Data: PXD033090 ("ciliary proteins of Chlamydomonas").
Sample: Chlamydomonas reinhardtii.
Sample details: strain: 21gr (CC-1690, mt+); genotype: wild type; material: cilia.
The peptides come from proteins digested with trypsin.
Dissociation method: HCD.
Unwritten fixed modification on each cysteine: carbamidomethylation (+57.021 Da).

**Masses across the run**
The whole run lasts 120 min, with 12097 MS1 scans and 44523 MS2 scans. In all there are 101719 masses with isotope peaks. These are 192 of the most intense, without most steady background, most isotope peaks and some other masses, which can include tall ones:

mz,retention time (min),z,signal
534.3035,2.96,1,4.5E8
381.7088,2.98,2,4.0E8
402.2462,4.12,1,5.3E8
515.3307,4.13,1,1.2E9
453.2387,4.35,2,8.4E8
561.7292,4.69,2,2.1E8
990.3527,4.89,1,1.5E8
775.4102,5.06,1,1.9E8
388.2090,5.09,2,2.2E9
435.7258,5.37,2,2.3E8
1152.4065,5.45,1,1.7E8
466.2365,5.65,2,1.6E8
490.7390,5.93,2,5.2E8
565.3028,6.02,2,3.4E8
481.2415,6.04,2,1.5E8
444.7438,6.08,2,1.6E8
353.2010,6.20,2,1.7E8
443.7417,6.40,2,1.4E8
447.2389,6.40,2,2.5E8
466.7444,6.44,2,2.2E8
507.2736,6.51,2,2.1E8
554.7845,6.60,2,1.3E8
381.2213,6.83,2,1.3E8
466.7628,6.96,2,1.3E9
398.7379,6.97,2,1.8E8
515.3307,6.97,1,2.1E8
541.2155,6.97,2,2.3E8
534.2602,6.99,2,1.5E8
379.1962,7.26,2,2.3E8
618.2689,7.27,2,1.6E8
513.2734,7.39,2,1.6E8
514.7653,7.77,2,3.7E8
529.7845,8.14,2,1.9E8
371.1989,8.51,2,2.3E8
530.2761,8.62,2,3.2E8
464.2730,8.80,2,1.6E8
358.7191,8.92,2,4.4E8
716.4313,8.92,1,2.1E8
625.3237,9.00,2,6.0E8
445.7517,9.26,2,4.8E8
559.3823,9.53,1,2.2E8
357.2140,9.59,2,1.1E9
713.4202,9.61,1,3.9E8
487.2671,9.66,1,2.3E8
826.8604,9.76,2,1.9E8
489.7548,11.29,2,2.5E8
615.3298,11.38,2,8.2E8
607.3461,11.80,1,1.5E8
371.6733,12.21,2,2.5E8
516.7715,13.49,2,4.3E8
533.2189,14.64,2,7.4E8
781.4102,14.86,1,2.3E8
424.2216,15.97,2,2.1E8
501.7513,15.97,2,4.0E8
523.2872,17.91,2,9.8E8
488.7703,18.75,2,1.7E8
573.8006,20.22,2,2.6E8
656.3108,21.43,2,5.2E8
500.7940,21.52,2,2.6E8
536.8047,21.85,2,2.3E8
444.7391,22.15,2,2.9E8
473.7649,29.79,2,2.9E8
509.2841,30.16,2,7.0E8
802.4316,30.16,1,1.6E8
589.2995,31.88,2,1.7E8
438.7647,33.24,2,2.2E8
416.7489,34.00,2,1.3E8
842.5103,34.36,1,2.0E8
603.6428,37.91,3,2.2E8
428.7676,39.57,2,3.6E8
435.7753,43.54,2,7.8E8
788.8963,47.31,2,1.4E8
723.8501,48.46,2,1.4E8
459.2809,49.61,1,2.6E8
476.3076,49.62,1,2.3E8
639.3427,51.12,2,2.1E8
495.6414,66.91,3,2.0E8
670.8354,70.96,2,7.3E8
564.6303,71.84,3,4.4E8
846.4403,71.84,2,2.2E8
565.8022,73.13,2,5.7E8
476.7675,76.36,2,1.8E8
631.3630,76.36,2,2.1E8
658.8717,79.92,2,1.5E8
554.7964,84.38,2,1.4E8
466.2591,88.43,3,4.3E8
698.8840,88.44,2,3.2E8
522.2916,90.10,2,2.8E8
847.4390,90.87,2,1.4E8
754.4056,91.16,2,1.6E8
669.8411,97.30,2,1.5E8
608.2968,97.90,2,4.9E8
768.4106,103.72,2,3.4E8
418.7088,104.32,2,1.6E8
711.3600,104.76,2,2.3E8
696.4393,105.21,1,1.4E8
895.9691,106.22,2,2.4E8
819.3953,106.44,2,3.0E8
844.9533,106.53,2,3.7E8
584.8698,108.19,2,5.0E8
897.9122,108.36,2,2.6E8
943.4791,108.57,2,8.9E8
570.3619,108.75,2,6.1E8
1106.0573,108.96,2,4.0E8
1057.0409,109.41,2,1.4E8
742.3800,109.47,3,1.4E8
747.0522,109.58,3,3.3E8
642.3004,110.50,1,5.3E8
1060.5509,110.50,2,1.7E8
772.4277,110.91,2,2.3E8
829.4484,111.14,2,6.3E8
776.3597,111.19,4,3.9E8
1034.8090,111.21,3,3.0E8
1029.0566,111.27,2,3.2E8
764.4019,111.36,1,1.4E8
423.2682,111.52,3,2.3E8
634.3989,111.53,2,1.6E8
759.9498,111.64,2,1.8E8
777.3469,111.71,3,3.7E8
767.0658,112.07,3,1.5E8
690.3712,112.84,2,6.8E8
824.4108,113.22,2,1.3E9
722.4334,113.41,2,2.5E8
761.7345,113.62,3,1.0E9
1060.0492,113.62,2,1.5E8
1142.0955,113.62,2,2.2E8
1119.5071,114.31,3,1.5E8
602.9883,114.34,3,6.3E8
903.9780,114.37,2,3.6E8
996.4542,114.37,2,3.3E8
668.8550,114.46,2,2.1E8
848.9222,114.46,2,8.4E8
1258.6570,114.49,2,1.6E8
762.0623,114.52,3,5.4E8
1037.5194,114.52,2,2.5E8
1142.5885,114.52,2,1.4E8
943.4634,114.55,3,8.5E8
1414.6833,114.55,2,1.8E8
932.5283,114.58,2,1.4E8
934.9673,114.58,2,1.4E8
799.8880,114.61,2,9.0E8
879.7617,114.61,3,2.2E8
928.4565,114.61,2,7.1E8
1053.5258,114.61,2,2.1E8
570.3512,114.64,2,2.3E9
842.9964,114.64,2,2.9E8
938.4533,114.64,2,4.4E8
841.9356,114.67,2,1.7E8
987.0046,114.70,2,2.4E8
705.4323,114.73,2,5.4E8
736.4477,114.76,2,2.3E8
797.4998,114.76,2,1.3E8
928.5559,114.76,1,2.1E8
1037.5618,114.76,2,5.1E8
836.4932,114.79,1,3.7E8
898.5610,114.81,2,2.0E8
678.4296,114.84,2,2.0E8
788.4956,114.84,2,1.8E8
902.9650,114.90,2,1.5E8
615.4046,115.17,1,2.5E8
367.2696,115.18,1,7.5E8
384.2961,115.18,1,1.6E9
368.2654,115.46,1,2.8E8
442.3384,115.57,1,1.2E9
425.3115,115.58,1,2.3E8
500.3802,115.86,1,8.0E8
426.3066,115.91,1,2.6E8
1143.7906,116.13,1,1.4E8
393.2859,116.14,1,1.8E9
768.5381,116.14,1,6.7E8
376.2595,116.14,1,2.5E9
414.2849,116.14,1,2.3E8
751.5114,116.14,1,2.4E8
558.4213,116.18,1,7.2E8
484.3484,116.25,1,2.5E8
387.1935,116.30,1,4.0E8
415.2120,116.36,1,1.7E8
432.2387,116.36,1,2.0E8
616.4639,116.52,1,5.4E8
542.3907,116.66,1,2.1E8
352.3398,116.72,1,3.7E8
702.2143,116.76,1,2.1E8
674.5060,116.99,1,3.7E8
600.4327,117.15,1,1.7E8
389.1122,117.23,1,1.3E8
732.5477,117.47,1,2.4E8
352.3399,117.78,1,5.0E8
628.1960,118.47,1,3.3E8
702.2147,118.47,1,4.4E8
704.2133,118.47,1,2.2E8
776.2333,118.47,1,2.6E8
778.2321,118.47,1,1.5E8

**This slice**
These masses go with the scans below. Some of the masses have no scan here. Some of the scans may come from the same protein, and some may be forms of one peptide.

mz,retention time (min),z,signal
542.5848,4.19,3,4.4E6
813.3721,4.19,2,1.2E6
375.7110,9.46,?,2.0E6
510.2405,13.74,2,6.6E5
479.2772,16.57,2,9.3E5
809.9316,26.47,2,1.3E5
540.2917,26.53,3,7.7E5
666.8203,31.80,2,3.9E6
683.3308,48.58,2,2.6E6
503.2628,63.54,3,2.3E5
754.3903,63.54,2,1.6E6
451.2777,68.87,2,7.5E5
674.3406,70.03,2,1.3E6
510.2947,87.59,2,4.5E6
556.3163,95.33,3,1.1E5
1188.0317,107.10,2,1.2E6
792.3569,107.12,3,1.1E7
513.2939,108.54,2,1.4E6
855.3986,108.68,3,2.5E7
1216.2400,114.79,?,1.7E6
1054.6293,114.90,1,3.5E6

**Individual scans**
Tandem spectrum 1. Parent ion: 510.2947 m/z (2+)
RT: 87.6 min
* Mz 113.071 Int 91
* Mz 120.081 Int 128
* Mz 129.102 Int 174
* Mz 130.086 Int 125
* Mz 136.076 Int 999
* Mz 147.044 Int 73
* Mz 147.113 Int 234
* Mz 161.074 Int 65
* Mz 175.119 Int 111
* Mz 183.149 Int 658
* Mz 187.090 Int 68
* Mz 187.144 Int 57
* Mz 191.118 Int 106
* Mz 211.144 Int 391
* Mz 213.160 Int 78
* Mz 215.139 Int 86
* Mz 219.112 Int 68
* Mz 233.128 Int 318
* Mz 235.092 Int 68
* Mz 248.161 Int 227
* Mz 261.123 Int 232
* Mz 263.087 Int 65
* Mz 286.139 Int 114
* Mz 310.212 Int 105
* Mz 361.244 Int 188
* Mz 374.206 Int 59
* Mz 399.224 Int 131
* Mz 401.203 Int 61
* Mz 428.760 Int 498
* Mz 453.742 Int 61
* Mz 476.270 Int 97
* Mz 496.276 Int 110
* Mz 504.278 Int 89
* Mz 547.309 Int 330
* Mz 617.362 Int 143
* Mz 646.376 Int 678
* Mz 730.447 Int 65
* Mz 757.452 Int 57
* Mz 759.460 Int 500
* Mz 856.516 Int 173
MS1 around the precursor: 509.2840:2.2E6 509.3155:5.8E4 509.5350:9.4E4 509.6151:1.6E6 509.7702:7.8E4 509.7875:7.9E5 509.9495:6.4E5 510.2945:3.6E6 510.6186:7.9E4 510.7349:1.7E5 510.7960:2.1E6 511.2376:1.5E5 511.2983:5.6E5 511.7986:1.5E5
Possible peptides:
- YPLVADLTK (prob. 99%)
From: Peroxiredoxin (CHLRE_02g114600v5, A8I2V3)
Fragment annotation: y1 (147.11) | y2 (248.16) | y3 (361.24) | y4 (476.27) | y5 (547.31) | y6 (646.38) | y7 (759.46) | y8 (856.52) | y8 2+ (428.76) | b2 (261.12) | b3 (374.21) | y1-H2O (129.10) | y1-NH3 (130.09) | a2 (233.13) | PL-CO internal (183.15) | LT-CO internal (187.14) | PL internal (211.14) | LV internal (213.16) | LT internal (215.14) | VAD internal (286.14) | PLV internal (310.21) | LVAD internal (399.22) | ADLT internal (401.20) | PLVAD internal (496.28) | Y immonium (136.08)

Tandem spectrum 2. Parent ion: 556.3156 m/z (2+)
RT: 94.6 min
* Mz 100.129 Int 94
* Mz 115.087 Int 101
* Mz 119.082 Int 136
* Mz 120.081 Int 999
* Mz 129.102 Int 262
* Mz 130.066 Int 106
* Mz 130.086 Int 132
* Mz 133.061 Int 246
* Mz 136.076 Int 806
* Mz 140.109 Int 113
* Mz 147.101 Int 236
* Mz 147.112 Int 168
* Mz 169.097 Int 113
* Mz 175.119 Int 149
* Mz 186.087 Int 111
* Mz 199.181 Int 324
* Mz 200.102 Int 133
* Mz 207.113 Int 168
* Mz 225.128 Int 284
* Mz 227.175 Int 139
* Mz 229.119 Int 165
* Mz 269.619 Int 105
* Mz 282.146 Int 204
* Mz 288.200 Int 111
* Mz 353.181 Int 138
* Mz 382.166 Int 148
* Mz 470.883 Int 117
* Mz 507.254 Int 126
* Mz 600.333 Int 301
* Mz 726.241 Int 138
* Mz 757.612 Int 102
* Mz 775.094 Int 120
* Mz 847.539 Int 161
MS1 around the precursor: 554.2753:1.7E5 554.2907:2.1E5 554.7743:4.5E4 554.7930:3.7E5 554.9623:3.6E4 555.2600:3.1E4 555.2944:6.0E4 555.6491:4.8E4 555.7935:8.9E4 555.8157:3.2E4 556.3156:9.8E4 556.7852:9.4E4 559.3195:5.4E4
Possible peptides: no reliable match

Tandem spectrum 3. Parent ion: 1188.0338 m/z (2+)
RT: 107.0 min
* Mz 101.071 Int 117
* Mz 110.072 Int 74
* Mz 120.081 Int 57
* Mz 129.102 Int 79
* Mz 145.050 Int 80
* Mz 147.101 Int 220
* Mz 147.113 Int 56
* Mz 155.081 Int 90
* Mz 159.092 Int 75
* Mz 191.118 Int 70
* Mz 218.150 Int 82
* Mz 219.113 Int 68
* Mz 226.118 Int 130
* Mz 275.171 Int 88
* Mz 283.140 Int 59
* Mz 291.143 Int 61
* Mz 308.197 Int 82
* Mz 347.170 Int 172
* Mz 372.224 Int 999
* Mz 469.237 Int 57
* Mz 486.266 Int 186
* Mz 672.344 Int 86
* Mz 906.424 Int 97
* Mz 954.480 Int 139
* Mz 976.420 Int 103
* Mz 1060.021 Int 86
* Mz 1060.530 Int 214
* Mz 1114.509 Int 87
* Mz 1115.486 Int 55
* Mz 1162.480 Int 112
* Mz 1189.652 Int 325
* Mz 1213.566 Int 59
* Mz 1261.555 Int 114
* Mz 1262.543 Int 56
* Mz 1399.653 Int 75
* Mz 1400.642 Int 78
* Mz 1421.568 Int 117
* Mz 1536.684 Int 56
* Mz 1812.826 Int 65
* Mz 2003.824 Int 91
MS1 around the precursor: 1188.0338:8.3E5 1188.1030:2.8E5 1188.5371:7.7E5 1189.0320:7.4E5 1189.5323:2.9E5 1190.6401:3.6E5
Possible peptides:
- AFQFTDEHGEVCPANWNPGAK (prob. 99%)
From: Peroxiredoxin (CHLRE_02g114600v5, A8I2V3)
Fragment annotation: y1 (147.11) | y2 (218.15) | y3 (275.17) | y4 (372.22) | y5 (486.27) | y6 (672.34) | y9 (954.48) | y10 (1114.51) | y11 (1213.57) | y13 (1399.65) | y14 (1536.68) | b2 (219.11) | b3 (347.17) | b8 (976.42) | b10 (1162.48) | b11 (1261.56) | b12 (1421.57) | b17 (2003.82) | y1-H2O (129.10) | y5-NH3 (469.24) | a2 (191.12) | PG internal (155.08) | PGA internal (226.12) | PAN internal (283.14) | Q immonium (101.07) | H immonium (110.07) | F immonium (120.08) | W immonium (159.09)

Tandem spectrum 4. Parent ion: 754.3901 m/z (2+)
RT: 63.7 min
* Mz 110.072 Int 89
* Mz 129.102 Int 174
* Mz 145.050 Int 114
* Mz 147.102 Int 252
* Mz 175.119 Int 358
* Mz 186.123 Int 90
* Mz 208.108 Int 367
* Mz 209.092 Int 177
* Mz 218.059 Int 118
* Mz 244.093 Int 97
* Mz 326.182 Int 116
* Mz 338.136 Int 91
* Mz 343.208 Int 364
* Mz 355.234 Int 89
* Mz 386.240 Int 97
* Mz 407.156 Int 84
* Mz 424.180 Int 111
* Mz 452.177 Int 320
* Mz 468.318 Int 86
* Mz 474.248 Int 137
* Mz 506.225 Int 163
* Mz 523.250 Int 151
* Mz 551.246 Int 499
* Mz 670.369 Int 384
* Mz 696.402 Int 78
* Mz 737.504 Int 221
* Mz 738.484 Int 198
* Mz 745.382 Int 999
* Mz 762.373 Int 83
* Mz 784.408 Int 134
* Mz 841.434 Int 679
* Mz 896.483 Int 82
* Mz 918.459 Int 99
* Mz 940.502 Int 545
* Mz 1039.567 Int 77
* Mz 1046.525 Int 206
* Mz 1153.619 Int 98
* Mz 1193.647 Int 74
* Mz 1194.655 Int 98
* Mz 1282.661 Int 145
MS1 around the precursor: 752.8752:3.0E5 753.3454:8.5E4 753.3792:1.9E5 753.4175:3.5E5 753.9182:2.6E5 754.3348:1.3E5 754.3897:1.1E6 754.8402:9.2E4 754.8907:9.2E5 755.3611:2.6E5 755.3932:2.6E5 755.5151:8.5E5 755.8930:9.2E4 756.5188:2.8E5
Possible peptides:
- QPENVVGNPVMPAR (prob. 99%)
From: Flagellar associated protein (FAP213, A0ABF7PHG4)
Fragment annotation: y1 (175.12) | y3 (343.21) | y4 (474.25) | y6 (670.37) | y7 (784.41) | y8 (841.43) | y9 (940.50) | y10 (1039.57) | y11 (1153.62) | y12 (1282.66) | y3-NH3 (326.18) | b2-H2O (208.11) | b2-NH3 (209.09) | b3-NH3 (338.14) | b4-NH3 (452.18) | b5-NH3 (551.25) | parent-H2O 2+ (745.38) | EN internal (244.09)

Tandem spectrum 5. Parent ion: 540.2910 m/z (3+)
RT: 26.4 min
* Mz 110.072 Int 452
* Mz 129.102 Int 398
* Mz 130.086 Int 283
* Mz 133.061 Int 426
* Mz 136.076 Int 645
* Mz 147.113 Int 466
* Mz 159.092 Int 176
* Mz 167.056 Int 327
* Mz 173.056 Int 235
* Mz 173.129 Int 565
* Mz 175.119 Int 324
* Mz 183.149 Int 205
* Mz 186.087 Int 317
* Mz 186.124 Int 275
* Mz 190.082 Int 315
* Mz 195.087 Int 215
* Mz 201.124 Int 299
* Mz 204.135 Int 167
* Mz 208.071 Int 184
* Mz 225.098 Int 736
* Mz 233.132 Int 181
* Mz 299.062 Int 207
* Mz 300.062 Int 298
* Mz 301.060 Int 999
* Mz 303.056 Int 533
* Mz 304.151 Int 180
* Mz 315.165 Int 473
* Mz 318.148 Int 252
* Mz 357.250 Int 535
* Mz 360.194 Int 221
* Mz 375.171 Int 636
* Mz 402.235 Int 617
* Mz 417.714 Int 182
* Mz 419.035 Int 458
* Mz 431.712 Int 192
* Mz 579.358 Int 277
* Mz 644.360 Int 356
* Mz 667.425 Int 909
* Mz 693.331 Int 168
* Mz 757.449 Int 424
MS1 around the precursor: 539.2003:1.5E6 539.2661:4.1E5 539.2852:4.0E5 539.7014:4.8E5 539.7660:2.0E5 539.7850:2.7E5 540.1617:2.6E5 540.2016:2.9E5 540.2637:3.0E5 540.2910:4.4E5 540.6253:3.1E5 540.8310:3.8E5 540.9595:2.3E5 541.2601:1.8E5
Possible peptides:
- SHSVSHNIITGEPIK (prob. 99%)
From: Flagellar associated protein (FAP213, A0ABF7PHG4)
Fragment annotation: y1 (147.11) | y3 (357.25) | y6 (644.36) | y7 (757.45) | b2 (225.10) | b6 2+ (318.15) | b7 2+ (375.17) | b8 2+ (431.71) | y1-H2O (129.10) | y1-NH3 (130.09) | H immonium (110.07)

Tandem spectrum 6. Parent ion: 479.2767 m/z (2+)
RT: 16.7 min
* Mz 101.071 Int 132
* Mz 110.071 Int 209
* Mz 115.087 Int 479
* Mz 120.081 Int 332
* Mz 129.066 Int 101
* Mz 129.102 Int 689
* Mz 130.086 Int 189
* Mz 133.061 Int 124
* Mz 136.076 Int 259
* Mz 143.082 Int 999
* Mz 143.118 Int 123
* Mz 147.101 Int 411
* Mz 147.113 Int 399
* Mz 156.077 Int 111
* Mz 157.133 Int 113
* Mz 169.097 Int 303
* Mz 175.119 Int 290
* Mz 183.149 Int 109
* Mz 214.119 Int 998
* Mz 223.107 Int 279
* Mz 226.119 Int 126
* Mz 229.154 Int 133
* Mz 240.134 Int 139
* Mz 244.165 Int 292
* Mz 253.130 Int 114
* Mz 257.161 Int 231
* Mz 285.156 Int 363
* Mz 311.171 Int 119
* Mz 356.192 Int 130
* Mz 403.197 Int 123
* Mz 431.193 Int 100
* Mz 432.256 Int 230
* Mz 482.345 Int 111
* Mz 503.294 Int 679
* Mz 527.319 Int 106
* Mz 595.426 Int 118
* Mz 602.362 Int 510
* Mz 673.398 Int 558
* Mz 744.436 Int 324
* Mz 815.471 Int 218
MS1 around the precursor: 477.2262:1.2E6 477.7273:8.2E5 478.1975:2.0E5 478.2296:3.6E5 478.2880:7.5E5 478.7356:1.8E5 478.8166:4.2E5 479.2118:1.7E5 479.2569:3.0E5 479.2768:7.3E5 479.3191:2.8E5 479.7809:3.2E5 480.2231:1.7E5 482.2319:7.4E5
Possible peptides:
- AAAAAVASAVR (prob. 99%)
From: Uncharacterized protein (CHLRE_06g272350v5, A0A2K3DNE6)
Fragment annotation: y1 (175.12) | y4 (432.26) | y5 (503.29) | y6 (602.36) | y7 (673.40) | y8 (744.44) | y9 (815.47) | b2 (143.08) | b3 (214.12) | b4 (285.16) | b5 (356.19) | y2-NH3 (257.16) | a2 (115.09)

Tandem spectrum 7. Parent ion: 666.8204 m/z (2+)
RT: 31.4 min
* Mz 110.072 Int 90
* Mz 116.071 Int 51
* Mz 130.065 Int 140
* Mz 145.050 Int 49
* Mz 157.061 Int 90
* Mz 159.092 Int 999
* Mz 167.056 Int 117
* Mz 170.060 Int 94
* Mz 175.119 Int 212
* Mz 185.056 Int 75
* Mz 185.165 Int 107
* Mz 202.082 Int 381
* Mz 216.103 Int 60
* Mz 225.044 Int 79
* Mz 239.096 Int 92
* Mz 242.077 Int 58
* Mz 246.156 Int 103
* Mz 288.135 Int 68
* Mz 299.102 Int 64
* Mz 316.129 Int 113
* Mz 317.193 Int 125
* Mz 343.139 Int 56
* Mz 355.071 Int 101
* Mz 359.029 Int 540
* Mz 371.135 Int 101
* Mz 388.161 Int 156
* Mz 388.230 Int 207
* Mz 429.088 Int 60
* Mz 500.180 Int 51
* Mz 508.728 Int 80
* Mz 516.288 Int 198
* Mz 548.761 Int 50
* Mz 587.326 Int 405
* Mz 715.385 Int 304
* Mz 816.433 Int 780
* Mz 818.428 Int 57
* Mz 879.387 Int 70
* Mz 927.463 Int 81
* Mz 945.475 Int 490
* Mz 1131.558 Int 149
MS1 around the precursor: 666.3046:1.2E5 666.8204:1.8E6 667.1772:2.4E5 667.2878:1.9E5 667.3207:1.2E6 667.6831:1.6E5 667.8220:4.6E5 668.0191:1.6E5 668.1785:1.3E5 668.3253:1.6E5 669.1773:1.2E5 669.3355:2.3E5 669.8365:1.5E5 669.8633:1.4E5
Possible peptides:
- SNWETQAQAAAR (prob. 99%)
From: Flagellar associated protein (FAP213, A0ABF7PHG4)
Fragment annotation: y1 (175.12) | y2 (246.16) | y3 (317.19) | y4 (388.23) | y5 (516.29) | y6 (587.33) | y7 (715.39) | y8 (816.43) | y9 (945.48) | y10 (1131.56) | b2 (202.08) | b3 (388.16) | y9-H2O (927.46) | b2-NH3 (185.06) | b3-NH3 (371.14) | b4-NH3 (500.18) | WE-CO internal (288.14) | WE internal (316.13) | W immonium (159.09)

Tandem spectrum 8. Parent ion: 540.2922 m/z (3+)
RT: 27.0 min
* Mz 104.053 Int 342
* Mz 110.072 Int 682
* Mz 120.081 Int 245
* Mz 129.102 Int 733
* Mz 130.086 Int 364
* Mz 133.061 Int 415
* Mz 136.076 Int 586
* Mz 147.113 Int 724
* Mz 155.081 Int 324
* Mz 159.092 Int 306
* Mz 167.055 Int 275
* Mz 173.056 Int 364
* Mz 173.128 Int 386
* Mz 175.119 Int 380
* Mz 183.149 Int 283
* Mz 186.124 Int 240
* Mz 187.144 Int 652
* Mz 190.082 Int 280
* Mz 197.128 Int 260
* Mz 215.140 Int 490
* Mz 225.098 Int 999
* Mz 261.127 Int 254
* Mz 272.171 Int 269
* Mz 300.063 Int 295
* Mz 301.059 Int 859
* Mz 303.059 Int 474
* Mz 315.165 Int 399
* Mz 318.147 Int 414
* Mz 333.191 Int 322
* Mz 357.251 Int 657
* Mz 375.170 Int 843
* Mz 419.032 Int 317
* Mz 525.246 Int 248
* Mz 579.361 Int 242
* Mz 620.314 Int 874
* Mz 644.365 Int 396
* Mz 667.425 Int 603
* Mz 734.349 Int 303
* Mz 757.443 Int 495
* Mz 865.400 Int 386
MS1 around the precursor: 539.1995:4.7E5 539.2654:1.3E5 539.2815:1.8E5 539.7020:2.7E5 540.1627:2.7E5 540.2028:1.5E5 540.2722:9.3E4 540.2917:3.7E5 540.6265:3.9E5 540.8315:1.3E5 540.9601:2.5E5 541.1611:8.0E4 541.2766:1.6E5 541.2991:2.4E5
The same precursor as scan 5. Recurring here: scan 5's b2, b6 2+, b7 2+, y1, y3, y6 and y7.
Possible peptides:
- SHSVSHNIITGEPIK (prob. 99%)
From: Flagellar associated protein (FAP213, A0ABF7PHG4)
Fragment annotation: y1 (147.11) | y3 (357.25) | y6 (644.37) | y7 (757.44) | b2 (225.10) | b6 2+ (318.15) | b7 2+ (375.17) | y1-H2O (129.10) | y1-NH3 (130.09) | H immonium (110.07)

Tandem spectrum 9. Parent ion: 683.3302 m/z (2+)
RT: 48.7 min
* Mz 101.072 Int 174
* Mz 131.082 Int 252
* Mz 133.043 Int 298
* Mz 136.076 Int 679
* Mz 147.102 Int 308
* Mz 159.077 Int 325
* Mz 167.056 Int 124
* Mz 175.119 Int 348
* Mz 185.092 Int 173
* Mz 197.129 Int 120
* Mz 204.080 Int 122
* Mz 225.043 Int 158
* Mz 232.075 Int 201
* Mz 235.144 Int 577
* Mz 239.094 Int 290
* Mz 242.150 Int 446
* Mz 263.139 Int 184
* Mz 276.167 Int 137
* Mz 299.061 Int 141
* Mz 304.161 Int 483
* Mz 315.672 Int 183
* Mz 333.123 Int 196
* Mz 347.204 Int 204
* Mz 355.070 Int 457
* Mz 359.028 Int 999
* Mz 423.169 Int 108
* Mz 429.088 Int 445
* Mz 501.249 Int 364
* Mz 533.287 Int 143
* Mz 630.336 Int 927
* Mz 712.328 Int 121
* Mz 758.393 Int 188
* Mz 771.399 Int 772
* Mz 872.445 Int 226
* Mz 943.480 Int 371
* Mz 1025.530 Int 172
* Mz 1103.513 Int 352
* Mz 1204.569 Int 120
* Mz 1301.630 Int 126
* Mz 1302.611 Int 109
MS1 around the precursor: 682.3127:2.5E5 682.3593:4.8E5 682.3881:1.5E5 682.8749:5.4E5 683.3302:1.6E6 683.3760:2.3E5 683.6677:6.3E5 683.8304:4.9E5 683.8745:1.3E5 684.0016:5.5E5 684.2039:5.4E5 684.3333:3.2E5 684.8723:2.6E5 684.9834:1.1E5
Possible peptides:
- YVCATPALADER (prob. 99%)
From: protein-serine/threonine phosphatase (CHLRE_12g529150v5, A0A2K3D4N8)
Fragment annotation: y1 (175.12) | y2 (304.16) | y7 (771.40) | y8 (872.45) | y9 (943.48) | y10 (1103.51) | b2 (263.14) | b3 (423.17) | a2 (235.14) | CAT internal (333.12) | C(cam) immonium (133.04) | Y immonium (136.08)

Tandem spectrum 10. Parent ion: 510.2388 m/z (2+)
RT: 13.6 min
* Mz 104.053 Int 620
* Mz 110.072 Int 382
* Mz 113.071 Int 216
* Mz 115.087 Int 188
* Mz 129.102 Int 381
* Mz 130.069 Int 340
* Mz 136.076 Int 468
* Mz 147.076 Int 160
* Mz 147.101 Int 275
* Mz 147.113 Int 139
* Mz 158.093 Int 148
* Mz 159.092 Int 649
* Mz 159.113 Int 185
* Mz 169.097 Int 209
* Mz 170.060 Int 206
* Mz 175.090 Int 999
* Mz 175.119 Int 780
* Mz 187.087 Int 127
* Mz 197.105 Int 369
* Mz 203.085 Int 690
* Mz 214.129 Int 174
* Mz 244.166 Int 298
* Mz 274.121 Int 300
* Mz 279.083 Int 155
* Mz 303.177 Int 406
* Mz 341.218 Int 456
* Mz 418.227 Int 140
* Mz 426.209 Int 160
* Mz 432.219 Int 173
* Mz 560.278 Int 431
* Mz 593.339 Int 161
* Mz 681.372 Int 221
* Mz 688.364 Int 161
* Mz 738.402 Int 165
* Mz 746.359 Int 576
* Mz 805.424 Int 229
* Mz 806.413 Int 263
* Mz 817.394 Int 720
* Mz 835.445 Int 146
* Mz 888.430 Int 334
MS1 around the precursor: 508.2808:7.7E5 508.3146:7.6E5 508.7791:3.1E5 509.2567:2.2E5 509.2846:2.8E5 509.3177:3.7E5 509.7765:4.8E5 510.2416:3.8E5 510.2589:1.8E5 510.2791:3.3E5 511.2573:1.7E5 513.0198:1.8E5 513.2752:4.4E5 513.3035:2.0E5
Possible peptides:
- MAAWQEQR (prob. 99%)
From: Uncharacterized protein (CHLRE_06g272350v5, A0A2K3DNE6)
Fragment annotation: y1 (175.12) | y2 (303.18) | y3 (432.22) | y4 (560.28) | y5 (746.36) | y6 (817.39) | y7 (888.43) | b2 (203.09) | b3 (274.12) | y1-NH3 (158.09) | a2 (175.09) | M immonium (104.05) | W immonium (159.09)

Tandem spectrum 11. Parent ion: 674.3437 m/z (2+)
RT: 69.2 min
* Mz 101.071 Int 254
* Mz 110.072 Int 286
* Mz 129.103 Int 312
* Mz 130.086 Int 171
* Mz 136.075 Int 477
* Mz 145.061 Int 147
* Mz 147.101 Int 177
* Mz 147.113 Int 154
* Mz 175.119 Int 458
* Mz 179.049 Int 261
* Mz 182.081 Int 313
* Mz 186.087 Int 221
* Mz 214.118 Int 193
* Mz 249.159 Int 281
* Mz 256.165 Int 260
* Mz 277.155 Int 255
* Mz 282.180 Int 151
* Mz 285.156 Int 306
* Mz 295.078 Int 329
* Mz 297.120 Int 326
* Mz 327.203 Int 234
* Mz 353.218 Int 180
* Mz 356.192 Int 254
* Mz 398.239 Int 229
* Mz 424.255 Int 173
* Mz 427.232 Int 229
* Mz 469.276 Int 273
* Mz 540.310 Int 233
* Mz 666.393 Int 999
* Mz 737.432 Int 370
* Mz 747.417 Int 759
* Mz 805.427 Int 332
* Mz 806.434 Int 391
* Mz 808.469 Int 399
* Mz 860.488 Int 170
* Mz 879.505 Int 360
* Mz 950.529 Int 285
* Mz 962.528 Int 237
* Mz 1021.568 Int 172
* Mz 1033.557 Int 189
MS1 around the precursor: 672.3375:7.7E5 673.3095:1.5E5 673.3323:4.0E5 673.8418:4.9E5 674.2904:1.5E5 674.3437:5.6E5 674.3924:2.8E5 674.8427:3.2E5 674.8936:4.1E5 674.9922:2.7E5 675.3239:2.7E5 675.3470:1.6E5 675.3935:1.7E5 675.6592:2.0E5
Possible peptides:
- GSNDNISCVIIR (prob. 90%)
From: protein-serine/threonine phosphatase (CHLRE_12g529150v5, A0A2K3D4N8)
Fragment annotation: y1 (175.12) | y6 (747.42) | y7 (860.49) | b2 (145.06)
Looks chimeric with: AALAAAAAAPPTPVR/2 at m/z 674.39, with b3 (256.17) | b4 (327.20) | b5 (398.24) | b6 (469.28) | y6 (666.39) | y7 (737.43) | y8 (808.47) | y9 (879.51)

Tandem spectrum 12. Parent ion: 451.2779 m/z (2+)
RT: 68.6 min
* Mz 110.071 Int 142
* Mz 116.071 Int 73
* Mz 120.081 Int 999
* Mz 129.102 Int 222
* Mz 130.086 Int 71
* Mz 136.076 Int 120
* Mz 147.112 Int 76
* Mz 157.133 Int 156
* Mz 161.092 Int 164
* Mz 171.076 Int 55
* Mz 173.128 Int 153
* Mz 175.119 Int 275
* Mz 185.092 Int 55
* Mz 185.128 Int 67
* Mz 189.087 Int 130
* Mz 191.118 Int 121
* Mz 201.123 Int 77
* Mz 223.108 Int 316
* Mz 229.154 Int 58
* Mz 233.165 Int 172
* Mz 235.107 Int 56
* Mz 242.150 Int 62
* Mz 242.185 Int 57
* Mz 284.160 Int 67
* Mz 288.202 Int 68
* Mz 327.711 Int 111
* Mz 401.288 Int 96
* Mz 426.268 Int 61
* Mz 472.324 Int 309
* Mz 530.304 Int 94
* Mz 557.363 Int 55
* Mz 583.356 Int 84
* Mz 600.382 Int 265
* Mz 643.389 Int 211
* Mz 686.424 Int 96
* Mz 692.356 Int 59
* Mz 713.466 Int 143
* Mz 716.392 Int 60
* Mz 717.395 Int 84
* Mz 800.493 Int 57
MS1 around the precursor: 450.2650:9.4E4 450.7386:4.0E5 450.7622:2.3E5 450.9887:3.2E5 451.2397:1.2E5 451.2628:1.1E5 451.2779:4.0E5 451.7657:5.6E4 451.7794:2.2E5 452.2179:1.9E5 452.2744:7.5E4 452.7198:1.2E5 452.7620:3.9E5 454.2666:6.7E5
Possible peptides:
- TSLQAILR (prob. 99%)
From: Uncharacterized protein (CHLRE_06g272350v5, A0A2K3DNE6)
Fragment annotation: y1 (175.12) | y2 (288.20) | y3 (401.29) | y4 (472.32) | y5 (600.38) | y6 (713.47) | y7 (800.49) | b2 (189.09) | y5-NH3 (583.36) | b2-H2O (171.08) | b3-H2O (284.16) | a2 (161.09) | LQAI internal (426.27)

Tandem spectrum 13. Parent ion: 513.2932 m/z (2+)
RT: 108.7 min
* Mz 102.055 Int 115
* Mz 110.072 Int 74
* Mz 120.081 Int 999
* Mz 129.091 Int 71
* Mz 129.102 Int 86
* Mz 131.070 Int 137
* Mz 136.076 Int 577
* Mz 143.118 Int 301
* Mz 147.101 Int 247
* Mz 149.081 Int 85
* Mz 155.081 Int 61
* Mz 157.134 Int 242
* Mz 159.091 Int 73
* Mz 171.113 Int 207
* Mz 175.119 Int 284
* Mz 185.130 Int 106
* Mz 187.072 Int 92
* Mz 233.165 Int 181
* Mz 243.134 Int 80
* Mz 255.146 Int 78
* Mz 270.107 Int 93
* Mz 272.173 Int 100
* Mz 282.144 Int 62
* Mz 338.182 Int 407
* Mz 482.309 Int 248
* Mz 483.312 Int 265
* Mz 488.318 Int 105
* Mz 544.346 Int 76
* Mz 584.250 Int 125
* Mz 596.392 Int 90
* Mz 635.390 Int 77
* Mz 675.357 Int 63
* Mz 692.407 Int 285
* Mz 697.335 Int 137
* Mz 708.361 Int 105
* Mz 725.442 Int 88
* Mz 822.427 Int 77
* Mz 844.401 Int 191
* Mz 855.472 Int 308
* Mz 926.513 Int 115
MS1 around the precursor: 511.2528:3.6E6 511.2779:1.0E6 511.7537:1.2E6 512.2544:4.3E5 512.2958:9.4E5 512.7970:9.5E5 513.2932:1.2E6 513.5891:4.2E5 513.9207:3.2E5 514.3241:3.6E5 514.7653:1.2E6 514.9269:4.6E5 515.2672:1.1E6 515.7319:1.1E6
Possible peptides:
- VAYGFSLLR (prob. 99%)
From: protein-serine/threonine phosphatase (CHLRE_12g529150v5, A0A2K3D4N8)
Fragment annotation: y1 (175.12) | y4 (488.32) | y5 (635.39) | y6 (692.41) | y7 (855.47) | y8 (926.51) | b2 (171.11) | a2 (143.12) | F immonium (120.08) | Y immonium (136.08)

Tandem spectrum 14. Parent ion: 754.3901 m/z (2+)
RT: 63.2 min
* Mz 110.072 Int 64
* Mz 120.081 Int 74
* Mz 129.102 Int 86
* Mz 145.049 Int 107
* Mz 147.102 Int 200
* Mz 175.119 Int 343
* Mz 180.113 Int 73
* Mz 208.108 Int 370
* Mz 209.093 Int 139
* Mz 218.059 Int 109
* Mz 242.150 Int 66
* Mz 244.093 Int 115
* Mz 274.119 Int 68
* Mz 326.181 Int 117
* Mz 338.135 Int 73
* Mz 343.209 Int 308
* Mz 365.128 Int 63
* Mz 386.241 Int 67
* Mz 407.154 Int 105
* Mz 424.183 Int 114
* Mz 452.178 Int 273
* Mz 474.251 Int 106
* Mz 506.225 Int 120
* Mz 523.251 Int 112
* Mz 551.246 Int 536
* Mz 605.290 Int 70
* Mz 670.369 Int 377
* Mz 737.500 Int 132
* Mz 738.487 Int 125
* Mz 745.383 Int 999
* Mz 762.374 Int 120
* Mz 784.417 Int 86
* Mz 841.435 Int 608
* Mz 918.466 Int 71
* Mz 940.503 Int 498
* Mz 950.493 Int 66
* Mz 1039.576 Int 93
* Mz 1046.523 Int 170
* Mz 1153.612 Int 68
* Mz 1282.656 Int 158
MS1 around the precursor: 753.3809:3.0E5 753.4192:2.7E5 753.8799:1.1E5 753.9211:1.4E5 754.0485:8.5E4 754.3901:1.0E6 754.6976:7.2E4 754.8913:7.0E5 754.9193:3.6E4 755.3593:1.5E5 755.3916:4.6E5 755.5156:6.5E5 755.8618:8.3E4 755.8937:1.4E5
Same precursor as scan 4. Recurring here: that scan's y4, y6, y7, y8, y9, y10, y11 and y12.
Possible peptides:
- QPENVVGNPVMPAR (prob. 99%)
From: Flagellar associated protein (FAP213, A0ABF7PHG4)
Fragment annotation: y1 (175.12) | y3 (343.21) | y4 (474.25) | y6 (670.37) | y7 (784.42) | y8 (841.44) | y9 (940.50) | y10 (1039.58) | y11 (1153.61) | y12 (1282.66) | y3-NH3 (326.18) | b2-H2O (208.11) | b2-NH3 (209.09) | b3-NH3 (338.14) | b4-NH3 (452.18) | b5-NH3 (551.25) | parent-H2O 2+ (745.38) | EN internal (244.09)

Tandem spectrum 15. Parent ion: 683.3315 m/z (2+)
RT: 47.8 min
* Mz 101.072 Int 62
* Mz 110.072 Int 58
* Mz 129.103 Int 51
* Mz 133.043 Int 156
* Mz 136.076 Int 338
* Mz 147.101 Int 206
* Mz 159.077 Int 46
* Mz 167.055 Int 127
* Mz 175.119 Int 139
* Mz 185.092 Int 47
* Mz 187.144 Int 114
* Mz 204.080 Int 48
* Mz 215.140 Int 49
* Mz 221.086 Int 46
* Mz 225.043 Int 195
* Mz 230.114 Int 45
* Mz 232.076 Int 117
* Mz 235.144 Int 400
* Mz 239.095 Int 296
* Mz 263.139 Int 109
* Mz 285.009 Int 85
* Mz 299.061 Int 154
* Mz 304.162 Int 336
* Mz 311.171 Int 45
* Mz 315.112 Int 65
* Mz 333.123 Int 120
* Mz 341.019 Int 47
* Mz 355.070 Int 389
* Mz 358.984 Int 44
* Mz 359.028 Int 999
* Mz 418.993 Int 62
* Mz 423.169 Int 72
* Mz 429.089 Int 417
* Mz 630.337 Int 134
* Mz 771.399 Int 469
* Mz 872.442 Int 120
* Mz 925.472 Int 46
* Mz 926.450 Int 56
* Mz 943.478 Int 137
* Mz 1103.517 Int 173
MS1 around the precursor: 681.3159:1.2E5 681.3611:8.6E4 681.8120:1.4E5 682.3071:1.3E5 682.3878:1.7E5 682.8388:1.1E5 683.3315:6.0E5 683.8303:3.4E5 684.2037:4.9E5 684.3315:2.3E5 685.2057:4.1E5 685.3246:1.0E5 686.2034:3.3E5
Same precursor as scan 9. Shared peaks include scan 9's b2, b3, y1, y2, y7, y8, y9 and y10.
Possible peptides:
- YVCATPALADER (prob. 99%)
From: protein-serine/threonine phosphatase (CHLRE_12g529150v5, A0A2K3D4N8)
Fragment annotation: y1 (175.12) | y2 (304.16) | y7 (771.40) | y8 (872.44) | y9 (943.48) | y10 (1103.52) | b2 (263.14) | b3 (423.17) | y9-H2O (925.47) | y9-NH3 (926.45) | a2 (235.14) | CAT-H2O internal (315.11) | CAT internal (333.12) | C(cam) immonium (133.04) | Y immonium (136.08)

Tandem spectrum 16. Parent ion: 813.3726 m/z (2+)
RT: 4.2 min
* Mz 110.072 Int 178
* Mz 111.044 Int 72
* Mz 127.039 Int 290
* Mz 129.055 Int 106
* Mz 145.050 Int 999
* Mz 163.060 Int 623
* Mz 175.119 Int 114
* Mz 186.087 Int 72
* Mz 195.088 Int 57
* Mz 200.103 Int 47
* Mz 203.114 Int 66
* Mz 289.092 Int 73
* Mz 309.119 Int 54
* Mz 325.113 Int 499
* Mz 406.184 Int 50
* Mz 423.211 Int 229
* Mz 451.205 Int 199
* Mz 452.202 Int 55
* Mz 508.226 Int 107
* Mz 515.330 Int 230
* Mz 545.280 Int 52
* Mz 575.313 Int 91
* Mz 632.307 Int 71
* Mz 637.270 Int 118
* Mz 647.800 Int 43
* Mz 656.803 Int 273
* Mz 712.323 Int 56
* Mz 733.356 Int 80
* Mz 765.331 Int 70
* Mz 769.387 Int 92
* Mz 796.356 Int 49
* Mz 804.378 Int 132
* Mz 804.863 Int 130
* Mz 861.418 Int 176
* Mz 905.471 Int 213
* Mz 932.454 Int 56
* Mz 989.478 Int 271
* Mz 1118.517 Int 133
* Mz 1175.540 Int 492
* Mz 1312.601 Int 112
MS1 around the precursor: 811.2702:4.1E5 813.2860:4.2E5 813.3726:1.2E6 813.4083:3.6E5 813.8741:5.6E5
Possible peptides:
- GGAQHGEGAGATSGGGAAGR (prob. 99%)
From: Uncharacterized protein (CHLRE_06g272350v5, A0A2K3DNE6)
Fragment annotation: y1 (175.12) | y7 (545.28) | y8 (632.31) | y9 (733.36) | y11 (861.42) | y12 (932.45) | y13 (989.48) | y14 (1118.52) | y15 (1175.54) | y16 (1312.60) | y16 2+ (656.80) | b3 (186.09) | b5 (451.21) | b6 (508.23) | b7 (637.27) | b9 (765.33) | y16-H2O 2+ (647.80) | y17-NH3 2+ (712.32) | a5 (423.21) | parent-NH3 2+ (804.86) | HG internal (195.09) | AQ internal (200.10) | H immonium (110.07)

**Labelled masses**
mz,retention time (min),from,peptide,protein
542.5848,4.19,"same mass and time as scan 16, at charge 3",GGAQHGEGAGATSGGGAAGR,Uncharacterized protein (A0A2K3DNE6)
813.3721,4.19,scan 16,GGAQHGEGAGATSGGGAAGR,Uncharacterized protein (A0A2K3DNE6)
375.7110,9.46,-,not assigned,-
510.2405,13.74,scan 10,MAAWQEQR,Uncharacterized protein (A0A2K3DNE6)
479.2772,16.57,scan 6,AAAAAVASAVR,Uncharacterized protein (A0A2K3DNE6)
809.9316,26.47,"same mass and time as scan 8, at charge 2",SHSVSHNIITGEPIK,FAP213
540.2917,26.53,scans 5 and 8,SHSVSHNIITGEPIK,FAP213
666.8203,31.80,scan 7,SNWETQAQAAAR,FAP213
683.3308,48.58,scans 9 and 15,YVCATPALADER,protein-serine/threonine phosphatase (A0A2K3D4N8)
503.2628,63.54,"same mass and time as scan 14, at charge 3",QPENVVGNPVMPAR,FAP213
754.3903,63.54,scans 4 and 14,QPENVVGNPVMPAR,FAP213
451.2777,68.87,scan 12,TSLQAILR,Uncharacterized protein (A0A2K3DNE6)
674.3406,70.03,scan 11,GSNDNISCVIIR,protein-serine/threonine phosphatase (A0A2K3D4N8)
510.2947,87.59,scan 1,YPLVADLTK,Peroxiredoxin (A8I2V3)
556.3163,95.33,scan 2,not assigned,-
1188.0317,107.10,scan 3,AFQFTDEHGEVCPANWNPGAK,Peroxiredoxin (A8I2V3)
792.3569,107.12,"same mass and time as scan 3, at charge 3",AFQFTDEHGEVCPANWNPGAK,Peroxiredoxin (A8I2V3)
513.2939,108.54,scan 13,VAYGFSLLR,protein-serine/threonine phosphatase (A0A2K3D4N8)
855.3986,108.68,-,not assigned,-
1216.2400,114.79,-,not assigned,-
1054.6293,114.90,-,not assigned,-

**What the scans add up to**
- Scans 1 and 3: 2 peptides of Peroxiredoxin (CHLRE_02g114600v5, A8I2V3). These scans cover residues 98-106 and 161-181 of its 198 residues.
- Scans 4, 5, 7, 8 and 14: 3 peptides of Flagellar associated protein (FAP213, A0ABF7PHG4). These scans cover residues 46-59, 107-118 and 180-194 of its 201 residues.
- Scans 6, 10, 12 and 16: 4 peptides of Uncharacterized protein (CHLRE_06g272350v5, A0A2K3DNE6). These scans cover residues 491-498, 574-584, 676-683 and 746-765 of its 765 residues.
- Scans 9, 11, 13 and 15: 3 peptides of protein-serine/threonine phosphatase (CHLRE_12g529150v5, A0A2K3D4N8). These scans cover residues 23-31, 200-211 and 260-271 of its 273 residues.